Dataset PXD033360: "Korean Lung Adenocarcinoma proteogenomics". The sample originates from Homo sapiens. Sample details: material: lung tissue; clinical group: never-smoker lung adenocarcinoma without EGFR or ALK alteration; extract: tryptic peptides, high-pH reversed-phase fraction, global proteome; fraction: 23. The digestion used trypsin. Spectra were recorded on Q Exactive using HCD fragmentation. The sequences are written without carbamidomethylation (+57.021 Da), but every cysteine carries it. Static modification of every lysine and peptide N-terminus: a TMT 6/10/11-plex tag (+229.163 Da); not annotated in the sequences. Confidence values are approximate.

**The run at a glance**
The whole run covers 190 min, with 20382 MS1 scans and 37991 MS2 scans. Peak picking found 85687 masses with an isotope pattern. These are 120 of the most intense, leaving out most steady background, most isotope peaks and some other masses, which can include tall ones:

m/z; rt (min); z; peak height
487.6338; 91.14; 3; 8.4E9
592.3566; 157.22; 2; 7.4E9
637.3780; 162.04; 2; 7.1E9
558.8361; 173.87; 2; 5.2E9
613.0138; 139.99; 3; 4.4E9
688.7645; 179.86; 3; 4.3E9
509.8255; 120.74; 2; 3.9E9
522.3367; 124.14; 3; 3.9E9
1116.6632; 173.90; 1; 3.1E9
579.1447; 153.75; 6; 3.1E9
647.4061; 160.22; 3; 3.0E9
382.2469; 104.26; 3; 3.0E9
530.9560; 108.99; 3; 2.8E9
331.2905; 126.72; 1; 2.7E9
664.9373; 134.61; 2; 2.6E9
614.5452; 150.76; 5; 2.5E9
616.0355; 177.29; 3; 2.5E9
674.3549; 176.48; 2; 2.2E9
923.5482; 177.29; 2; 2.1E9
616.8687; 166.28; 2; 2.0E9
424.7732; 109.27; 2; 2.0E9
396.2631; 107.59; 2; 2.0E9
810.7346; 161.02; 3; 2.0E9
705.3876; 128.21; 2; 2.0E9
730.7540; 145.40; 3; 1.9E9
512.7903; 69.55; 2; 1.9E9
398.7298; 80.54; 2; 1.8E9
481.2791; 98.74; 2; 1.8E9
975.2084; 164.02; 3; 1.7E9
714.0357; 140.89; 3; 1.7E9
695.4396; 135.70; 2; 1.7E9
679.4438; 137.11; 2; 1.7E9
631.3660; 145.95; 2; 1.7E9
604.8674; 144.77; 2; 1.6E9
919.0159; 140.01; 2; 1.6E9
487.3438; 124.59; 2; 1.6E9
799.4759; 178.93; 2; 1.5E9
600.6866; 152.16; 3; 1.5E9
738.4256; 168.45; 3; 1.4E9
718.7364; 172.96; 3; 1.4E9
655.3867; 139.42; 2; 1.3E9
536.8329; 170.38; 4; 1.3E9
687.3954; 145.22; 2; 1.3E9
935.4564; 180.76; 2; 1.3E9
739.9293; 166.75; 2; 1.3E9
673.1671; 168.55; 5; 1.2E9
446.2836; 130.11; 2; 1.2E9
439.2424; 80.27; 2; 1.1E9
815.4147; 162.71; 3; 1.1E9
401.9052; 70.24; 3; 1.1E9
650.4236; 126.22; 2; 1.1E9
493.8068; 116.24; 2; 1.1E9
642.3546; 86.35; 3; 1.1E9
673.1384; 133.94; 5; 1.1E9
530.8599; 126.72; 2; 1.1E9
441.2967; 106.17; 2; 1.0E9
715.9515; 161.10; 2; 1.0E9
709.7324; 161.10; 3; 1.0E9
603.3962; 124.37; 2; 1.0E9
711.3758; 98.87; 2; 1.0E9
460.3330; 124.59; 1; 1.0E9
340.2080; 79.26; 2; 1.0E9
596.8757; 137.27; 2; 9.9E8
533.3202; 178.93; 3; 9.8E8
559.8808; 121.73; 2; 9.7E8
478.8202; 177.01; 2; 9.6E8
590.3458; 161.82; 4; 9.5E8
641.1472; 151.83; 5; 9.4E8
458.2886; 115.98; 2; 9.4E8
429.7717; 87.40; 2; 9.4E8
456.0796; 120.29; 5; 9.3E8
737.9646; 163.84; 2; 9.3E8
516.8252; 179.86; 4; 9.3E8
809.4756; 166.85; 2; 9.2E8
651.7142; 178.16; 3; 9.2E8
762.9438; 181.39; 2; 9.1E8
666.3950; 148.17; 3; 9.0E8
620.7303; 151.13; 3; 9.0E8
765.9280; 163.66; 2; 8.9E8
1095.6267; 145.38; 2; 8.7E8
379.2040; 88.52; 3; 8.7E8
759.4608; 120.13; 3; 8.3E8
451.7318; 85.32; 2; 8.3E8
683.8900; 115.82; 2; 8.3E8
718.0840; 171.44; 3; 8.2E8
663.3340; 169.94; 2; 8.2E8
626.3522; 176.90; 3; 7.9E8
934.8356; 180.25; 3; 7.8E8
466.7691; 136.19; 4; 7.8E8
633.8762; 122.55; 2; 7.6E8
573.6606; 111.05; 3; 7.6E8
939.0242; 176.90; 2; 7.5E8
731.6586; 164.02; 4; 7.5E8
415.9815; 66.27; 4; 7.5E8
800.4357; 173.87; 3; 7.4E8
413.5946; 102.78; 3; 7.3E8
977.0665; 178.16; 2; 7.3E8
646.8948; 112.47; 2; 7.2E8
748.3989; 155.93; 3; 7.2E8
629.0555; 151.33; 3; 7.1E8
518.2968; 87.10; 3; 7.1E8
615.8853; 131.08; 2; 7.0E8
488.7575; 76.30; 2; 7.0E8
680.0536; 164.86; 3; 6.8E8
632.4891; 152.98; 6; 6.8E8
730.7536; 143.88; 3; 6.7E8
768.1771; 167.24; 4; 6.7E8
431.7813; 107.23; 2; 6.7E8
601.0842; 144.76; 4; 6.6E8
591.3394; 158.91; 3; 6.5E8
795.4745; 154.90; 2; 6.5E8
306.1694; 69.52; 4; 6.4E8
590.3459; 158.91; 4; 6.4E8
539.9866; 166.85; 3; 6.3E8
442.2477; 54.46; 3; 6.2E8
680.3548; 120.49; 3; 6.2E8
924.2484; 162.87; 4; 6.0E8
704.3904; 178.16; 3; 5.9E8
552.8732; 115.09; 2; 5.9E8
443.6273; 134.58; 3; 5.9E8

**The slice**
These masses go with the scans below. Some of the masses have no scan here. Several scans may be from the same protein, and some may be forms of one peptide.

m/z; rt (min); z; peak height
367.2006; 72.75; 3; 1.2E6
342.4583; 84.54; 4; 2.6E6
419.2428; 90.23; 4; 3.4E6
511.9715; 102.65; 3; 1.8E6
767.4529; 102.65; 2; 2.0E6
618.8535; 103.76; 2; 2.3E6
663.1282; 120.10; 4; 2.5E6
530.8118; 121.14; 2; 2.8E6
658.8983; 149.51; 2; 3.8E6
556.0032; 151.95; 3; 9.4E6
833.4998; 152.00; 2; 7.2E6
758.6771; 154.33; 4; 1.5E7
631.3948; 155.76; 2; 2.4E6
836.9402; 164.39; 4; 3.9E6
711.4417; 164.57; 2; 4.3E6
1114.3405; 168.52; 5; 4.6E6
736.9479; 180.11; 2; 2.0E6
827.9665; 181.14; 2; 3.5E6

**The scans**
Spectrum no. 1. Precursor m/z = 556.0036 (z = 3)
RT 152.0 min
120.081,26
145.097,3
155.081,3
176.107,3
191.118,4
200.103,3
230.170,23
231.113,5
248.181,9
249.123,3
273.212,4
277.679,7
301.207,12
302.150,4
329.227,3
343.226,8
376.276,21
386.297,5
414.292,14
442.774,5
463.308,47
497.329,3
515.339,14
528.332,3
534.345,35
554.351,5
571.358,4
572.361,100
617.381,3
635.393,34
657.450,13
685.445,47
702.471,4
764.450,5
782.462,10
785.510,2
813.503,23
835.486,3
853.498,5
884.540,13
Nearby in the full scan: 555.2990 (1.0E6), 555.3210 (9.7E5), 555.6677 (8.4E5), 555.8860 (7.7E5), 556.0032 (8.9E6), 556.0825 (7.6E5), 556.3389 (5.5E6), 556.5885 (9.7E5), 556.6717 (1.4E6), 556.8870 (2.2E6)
ID: AITGIQAFTASK
Match confidence: firm, 99%
Protein: Glutaryl-CoA dehydrogenase, mitochondrial (GCDH, Q92947)
Peaks accounted for:
120.081,F immonium
200.103,QA internal
230.170,cleaved tag
231.113,FT-18 internal
249.123,FT internal
273.212,a1
301.207,b1
376.276,y1
386.297,a2
414.292,b2
463.308,y2
497.329,b3-18
515.339,b3
534.345,y3
554.351,b4-18
572.361,b4
617.381,y4-18
635.393,y4
657.450,a5
685.445,b5
764.450,y5-18
782.462,y5
785.510,a6
813.503,b6
835.486,y6-18
853.498,y6
884.540,b7

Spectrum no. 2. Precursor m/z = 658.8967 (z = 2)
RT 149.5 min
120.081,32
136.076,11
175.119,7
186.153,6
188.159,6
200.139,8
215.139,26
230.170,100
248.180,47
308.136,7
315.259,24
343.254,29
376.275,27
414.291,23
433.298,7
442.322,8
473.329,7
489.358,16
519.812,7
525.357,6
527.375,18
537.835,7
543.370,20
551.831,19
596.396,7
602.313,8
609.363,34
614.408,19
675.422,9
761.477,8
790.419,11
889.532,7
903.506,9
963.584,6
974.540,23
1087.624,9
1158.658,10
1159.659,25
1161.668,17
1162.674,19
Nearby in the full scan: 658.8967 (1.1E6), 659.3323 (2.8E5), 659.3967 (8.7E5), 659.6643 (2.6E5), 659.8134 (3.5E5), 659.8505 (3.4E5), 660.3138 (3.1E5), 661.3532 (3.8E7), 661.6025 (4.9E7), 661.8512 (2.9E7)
ID: IALSFQGRPV
Match confidence: firm, 99%
Protein: Alpha-ketoglutarate-dependent dioxygenase alkB homolog 4 (ALKBH4, Q9NXW9)
Peaks accounted for:
120.081,F immonium
215.139,y2
230.170,cleaved tag
315.259,a1
343.254,b1
414.291,b2
527.375,b3
551.831,b8^2
596.396,b4-18
614.408,b4
761.477,b5
790.419,y7
889.532,b6
903.506,y8
974.540,y9

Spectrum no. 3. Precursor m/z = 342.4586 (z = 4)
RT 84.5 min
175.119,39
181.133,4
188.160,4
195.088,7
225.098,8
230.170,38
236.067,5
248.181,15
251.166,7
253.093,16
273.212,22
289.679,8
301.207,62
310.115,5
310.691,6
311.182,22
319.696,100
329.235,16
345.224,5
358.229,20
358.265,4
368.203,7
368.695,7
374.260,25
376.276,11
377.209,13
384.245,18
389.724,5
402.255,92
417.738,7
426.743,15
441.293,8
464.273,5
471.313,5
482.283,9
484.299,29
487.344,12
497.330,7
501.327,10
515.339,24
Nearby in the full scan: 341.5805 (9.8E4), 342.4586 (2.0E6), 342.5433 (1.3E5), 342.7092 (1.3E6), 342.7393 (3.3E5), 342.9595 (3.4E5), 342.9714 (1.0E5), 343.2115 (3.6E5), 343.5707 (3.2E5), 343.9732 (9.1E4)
ID: ATLVDHGIRR
Match confidence: firm, 99%
Protein: Acetyl-CoA carboxylase 1 (ACACA, Q13085)
Peaks accounted for:
175.119,y1
195.088,HG internal
225.098,DH-28 internal
230.170,cleaved tag
251.166,y4^2
253.093,DH internal
273.212,a1
301.207,b1
310.115,DHG internal
311.182,y5-17^2
319.696,y5^2
368.203,y6-18^2
368.695,y6-17^2
374.260,a2
377.209,y6^2
384.245,b2-18
402.255,b2
417.738,y7-18^2
426.743,y7^2
464.273,HGIR internal
484.299,y4-17
487.344,a3
497.330,b3-18
501.327,y4
515.339,b3

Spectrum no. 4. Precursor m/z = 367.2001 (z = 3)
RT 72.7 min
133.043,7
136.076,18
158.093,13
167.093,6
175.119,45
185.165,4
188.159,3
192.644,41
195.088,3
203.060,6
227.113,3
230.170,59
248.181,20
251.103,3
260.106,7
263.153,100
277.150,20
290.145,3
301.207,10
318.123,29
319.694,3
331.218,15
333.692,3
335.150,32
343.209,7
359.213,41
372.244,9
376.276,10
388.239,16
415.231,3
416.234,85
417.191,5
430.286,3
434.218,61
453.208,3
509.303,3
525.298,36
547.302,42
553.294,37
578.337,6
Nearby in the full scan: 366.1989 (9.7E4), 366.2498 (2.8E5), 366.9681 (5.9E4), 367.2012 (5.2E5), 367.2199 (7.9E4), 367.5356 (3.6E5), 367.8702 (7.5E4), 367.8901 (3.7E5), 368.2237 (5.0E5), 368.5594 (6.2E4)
ID: EGHLVCR
Match confidence: firm, 99%
Protein: Dual specificity protein kinase CLK3 (CLK3, P49761)
Peaks accounted for:
133.043,C(cam) immonium
158.093,y1-17
167.093,GH-28 internal
175.119,y1
195.088,GH internal
230.170,cleaved tag
260.106,VC internal
277.150,b3^2
318.123,y2-17
331.218,a1
333.692,b4^2
335.150,y2
359.213,b1
388.239,a2
416.234,b2
417.191,y3-17
434.218,y3
525.298,a3
547.302,y4
553.294,b3

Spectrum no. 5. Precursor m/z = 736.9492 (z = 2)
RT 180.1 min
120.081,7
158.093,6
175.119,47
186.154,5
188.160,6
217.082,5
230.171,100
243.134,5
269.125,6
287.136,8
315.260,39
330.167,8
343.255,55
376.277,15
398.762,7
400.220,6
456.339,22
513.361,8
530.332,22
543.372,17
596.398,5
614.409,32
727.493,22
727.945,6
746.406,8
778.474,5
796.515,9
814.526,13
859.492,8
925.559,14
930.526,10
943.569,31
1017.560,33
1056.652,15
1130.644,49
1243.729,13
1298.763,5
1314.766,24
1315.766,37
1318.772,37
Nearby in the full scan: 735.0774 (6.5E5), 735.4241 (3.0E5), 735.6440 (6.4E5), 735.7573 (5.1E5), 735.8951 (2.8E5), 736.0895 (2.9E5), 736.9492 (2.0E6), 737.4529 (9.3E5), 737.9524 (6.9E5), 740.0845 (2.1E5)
ID: IISAISELLER
Match confidence: firm, 99%
Protein: Midasin (MDN1, Q9NU22)
Peaks accounted for:
158.093,y1-17
175.119,y1
217.082,SE internal
230.171,cleaved tag
243.134,EL internal
287.136,y2-17
315.260,a1
330.167,ISE internal
343.255,b1
400.220,y3-17
456.339,b2
530.332,y4
543.372,b3
596.398,b4-18
614.409,b4
727.493,b5
727.945,precursor-18^2
746.406,y6
796.515,b6-18
814.526,b6
859.492,y7
925.559,b7-18
930.526,y8
943.569,b7
1017.560,y9
1056.652,b8
1130.644,y10

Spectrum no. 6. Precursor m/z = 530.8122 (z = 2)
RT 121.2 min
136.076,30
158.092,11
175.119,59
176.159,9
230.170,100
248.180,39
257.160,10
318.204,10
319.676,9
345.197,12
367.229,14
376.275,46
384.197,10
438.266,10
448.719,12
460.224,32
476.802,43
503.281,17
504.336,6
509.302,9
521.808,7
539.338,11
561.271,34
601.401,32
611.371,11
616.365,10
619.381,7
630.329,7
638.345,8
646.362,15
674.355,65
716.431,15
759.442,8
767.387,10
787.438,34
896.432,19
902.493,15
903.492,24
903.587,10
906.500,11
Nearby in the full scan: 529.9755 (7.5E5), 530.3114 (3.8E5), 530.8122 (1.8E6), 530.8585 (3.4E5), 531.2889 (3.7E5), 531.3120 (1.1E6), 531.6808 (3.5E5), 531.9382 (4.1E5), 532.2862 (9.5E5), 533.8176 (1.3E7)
ID: DDTLLVR
Match confidence: firm, 99%
Protein: TNF receptor-associated factor 6 (TRAF6, Q9Y4K3)
Peaks accounted for:
158.092,y1-17
175.119,y1
230.170,cleaved tag
257.160,y2-17
345.197,b1
460.224,b2
521.808,precursor-18^2
561.271,b3
601.401,y5
646.362,a4
674.355,b4
716.431,y6
759.442,a5
787.438,b5

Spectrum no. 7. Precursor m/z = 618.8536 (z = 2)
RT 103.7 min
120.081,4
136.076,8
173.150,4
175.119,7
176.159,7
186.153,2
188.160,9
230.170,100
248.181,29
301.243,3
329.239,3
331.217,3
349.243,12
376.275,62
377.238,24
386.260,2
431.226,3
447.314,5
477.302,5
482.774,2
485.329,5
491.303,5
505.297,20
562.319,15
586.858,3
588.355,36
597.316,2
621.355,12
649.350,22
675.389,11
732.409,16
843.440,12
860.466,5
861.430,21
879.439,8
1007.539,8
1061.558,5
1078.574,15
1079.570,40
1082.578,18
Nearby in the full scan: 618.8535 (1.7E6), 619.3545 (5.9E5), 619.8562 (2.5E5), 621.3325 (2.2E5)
ID: FQGSPDK
Match confidence: firm, 99%
Protein: Protein unc-13 homolog B (UNC13B, O14795)
Peaks accounted for:
120.081,F immonium
230.170,cleaved tag
349.243,a1
376.275,y1
377.238,b1
477.302,a2
491.303,y2
505.297,b2
562.319,b3
588.355,y3
621.355,a4
649.350,b4
675.389,y4
732.409,y5
843.440,y6-17
860.466,y6
861.430,b6

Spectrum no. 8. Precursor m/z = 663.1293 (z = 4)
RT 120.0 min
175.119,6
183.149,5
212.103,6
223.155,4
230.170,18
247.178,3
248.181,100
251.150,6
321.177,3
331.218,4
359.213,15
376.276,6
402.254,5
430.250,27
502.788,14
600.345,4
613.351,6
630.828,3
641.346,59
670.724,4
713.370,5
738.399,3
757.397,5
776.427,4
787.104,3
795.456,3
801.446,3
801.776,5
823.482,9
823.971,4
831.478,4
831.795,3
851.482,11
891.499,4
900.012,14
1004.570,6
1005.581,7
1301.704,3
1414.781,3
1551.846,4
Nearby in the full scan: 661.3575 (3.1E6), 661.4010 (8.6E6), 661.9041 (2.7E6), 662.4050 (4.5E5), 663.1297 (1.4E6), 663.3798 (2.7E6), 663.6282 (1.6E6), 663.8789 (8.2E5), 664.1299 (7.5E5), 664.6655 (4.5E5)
ID: not identified

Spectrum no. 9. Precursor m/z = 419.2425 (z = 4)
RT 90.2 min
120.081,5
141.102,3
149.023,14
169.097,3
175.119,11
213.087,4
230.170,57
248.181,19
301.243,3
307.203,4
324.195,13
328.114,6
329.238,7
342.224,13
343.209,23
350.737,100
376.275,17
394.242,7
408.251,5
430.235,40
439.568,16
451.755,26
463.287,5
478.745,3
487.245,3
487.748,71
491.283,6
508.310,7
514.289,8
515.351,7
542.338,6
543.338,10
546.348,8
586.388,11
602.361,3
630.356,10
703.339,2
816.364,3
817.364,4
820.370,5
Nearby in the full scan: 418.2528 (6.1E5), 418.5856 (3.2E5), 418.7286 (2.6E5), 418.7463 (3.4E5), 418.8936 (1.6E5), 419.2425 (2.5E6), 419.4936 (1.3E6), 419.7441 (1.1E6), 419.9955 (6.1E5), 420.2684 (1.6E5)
ID: NFRPDDPARK
Match confidence: firm, 99%
Protein: Dynamin-1 (DNM1, Q05193)
Peaks accounted for:
120.081,F immonium
141.102,PA-28 internal
169.097,PA internal
213.087,PD internal
230.170,cleaved tag
324.195,b3^2
328.114,PDD internal
342.224,y4-17^2
350.737,y4^2
376.275,y1
408.251,y5^2
430.235,b5^2
463.287,a2
478.745,b6-18^2
487.748,b6^2
491.283,b2
514.289,y7^2
515.351,y2-17
586.388,y3-17
630.356,b3-17

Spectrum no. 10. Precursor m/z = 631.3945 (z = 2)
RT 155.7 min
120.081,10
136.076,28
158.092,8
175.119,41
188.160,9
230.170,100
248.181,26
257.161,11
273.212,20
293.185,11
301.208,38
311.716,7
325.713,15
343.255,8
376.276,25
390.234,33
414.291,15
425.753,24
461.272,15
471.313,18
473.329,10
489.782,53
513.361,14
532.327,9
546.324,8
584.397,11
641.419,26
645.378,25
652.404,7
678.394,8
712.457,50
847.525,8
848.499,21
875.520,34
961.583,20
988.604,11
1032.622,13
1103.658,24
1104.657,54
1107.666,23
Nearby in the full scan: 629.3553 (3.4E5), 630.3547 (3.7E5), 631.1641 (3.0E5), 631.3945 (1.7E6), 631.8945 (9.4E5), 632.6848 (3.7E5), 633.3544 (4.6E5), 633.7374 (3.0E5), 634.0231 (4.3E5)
ID: AIGIGAYLVR
Match confidence: firm, 99%
Protein: Acetyl-CoA carboxylase 1 (ACACA, Q13085) (or a close relative)
Peaks accounted for:
136.076,Y immonium
158.092,y1-17
175.119,y1
230.170,cleaved tag
257.161,y2-17
273.212,a1
301.208,b1
414.291,b2
471.313,b3
532.327,y4-18
584.397,b4
641.419,b5
678.394,y6
712.457,b6
847.525,a7
848.499,y8
875.520,b7
961.583,y9
988.604,b8

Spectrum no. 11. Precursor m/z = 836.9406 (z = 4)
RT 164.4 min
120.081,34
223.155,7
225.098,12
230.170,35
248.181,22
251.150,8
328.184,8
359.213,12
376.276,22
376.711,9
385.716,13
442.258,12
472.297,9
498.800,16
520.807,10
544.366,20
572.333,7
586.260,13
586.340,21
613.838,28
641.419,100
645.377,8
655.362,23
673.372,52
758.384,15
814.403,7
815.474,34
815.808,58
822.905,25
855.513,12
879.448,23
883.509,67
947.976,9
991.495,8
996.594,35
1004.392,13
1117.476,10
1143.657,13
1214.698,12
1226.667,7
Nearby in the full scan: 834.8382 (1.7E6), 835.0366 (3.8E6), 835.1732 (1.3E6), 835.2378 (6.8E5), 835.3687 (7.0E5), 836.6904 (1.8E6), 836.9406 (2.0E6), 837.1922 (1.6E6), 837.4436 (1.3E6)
ID: ELNSPILFAFSHLESSDGEAGRDPPAK selected as M+2
Match confidence: firm, 99%
Protein: Adhesion G protein-coupled receptor E5 (ADGRE5, P48960)
Peaks accounted for:
120.081,F immonium
223.155,HL-28 internal
225.098,SH internal
230.170,cleaved tag
251.150,HL internal
359.213,b1
376.276,y1
472.297,b2
520.807,y8^2
544.366,y3
586.340,b3
613.838,y10^2
641.419,y4
645.377,a4
655.362,b4-18
673.372,b4
758.384,y13^2
822.905,y14^2
855.513,a6
879.448,y15^2
883.509,b6
947.976,y16^2
991.495,y17^2
996.594,b7
1143.657,b8
1214.698,b9
1226.667,y10

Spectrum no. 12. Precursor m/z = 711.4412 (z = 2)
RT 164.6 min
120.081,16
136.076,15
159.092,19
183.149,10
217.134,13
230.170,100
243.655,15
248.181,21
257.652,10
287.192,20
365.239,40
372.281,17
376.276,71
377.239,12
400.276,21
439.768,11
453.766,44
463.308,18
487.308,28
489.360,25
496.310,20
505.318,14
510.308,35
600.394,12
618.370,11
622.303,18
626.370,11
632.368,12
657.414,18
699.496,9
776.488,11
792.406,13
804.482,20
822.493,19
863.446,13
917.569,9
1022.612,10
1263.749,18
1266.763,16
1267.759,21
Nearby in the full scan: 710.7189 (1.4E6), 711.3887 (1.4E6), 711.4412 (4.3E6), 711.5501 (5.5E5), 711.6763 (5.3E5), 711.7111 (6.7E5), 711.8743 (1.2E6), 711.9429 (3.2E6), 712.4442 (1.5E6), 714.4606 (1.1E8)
ID: GLSLGFLEK
Match confidence: firm, 99%
Protein: Midasin (MDN1, Q9NU22)
Peaks accounted for:
120.081,F immonium
230.170,cleaved tag
287.192,b1
372.281,a2
376.276,y1
400.276,b2
487.308,b3
505.318,y2
600.394,b4
657.414,b5
776.488,a6
804.482,b6
822.493,y5
917.569,b7
1022.612,y7

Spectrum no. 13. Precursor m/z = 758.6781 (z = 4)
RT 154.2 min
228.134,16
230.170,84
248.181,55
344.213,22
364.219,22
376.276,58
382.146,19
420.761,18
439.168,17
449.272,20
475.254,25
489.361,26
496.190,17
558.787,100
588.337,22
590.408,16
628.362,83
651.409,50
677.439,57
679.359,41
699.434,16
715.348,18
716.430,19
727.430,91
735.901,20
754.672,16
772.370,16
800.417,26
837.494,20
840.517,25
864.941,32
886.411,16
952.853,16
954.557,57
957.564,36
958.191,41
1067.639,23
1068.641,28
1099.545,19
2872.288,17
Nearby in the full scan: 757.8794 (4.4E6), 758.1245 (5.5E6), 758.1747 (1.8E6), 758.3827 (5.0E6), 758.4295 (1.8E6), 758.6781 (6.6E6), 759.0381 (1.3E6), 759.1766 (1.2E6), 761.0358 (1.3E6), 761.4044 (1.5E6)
ID: NMIREQDLQLEELRQQVSTLK selected as M+2
Match confidence: firm, 98%
Protein: General vesicular transport factor p115 (USO1, O60763)
Peaks accounted for:
228.134,QV internal
230.170,cleaved tag
344.213,b1
376.276,y1
475.254,b2
489.361,y2
558.787,b7^2
588.337,b3
590.408,y3
651.409,y9^2
677.439,y4
679.359,b9^2
735.901,b10^2
800.417,b11^2
864.941,b12^2
957.564,y14^2
1099.545,b7-17

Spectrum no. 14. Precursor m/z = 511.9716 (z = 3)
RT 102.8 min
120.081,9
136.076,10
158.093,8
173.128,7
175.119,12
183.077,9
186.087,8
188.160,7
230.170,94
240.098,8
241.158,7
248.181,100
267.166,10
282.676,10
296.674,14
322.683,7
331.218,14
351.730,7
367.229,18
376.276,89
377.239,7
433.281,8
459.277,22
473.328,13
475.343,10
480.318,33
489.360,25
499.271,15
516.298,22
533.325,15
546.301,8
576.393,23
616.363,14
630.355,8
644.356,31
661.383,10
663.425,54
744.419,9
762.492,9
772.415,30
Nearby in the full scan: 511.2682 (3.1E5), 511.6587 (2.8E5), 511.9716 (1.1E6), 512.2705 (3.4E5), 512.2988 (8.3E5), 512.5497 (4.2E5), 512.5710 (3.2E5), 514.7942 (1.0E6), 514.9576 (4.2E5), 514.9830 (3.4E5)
ID: TQGQQVSSLK
Match confidence: firm, 99%
Protein: Enhancer of mRNA-decapping protein 3 (EDC3, Q96F86)
Peaks accounted for:
158.093,QG-28 internal
186.087,QG internal
230.170,cleaved tag
331.218,b1
376.276,y1
459.277,b2
489.360,y2
499.271,b3-17
516.298,b3
576.393,y3
616.363,a4
644.356,b4
663.425,y4
744.419,a5
762.492,y5
772.415,b5

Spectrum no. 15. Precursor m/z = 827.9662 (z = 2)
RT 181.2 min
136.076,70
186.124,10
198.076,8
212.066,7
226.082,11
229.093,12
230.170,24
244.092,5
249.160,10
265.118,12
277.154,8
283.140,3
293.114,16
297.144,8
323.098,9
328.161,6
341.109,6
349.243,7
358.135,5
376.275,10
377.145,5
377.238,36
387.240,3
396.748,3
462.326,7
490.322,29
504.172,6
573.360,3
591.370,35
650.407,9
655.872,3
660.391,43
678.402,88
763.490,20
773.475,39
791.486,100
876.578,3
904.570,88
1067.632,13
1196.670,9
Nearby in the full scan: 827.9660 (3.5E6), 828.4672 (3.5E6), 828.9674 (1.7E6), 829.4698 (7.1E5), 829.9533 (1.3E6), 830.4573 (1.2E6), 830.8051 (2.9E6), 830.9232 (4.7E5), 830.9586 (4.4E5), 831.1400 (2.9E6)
ID: FITSILYENNVI
Match confidence: firm, 99%
Protein: Epithelial cell adhesion molecule (EPCAM, P16422)
Peaks accounted for:
136.076,Y immonium
226.082,EN-18 internal
229.093,NN internal
230.170,cleaved tag
244.092,EN internal
249.160,LY-28 internal
265.118,YE-28 internal
277.154,LY internal
293.114,YE internal
328.161,NNV internal
349.243,a1
358.135,ENN internal
377.238,b1
462.326,a2
490.322,b2
573.360,b3-18
591.370,b3
650.407,a4
660.391,b4-18
678.402,b4
763.490,a5
773.475,b5-18
791.486,b5
876.578,a6
904.570,b6
1067.632,b7
1196.670,b8

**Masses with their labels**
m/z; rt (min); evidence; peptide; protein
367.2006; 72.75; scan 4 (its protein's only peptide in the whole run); EGHLVCR; CLK3 (rests on one peptide)
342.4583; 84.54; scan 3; ATLVDHGIRR; ACACA
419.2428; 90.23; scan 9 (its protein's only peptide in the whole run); NFRPDDPARK; DNM1 (rests on one peptide)
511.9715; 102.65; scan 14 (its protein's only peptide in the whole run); TQGQQVSSLK; EDC3 (rests on one peptide)
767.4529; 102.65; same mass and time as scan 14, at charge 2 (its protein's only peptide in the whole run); TQGQQVSSLK; EDC3 (rests on one peptide)
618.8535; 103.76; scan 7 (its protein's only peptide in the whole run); FQGSPDK; UNC13B (rests on one peptide)
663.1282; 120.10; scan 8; unlabelled; -
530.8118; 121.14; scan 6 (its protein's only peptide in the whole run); DDTLLVR; TRAF6 (rests on one peptide)
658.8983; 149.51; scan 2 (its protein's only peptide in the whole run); IALSFQGRPV; ALKBH4 (rests on one peptide)
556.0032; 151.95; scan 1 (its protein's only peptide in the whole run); AITGIQAFTASK; GCDH (rests on one peptide)
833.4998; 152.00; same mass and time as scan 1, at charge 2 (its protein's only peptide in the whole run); AITGIQAFTASK; GCDH (rests on one peptide)
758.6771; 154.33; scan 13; NMIREQDLQLEELRQQVSTLK selected as M+2; USO1
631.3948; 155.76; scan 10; AIGIGAYLVR; ACACA (or a close relative)
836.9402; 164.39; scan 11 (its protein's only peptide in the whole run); ELNSPILFAFSHLESSDGEAGRDPPAK selected as M+2; ADGRE5 (rests on one peptide)
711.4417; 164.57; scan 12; GLSLGFLEK; MDN1
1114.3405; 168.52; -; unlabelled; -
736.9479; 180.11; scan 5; IISAISELLER; MDN1
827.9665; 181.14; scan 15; FITSILYENNVI; EPCAM

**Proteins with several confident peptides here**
- Scans 3 and 10: 2 peptides of Acetyl-CoA carboxylase 1 (ACACA, Q13085). These scans cover residues 1317-1326 and 1824-1833 of its 2346 residues. 1 of the peptides could also come from a close relative.
- Scans 5 and 12: 2 peptides of Midasin (MDN1, Q9NU22). These scans cover residues 2897-2905 and 4574-4584 of its 5596 residues.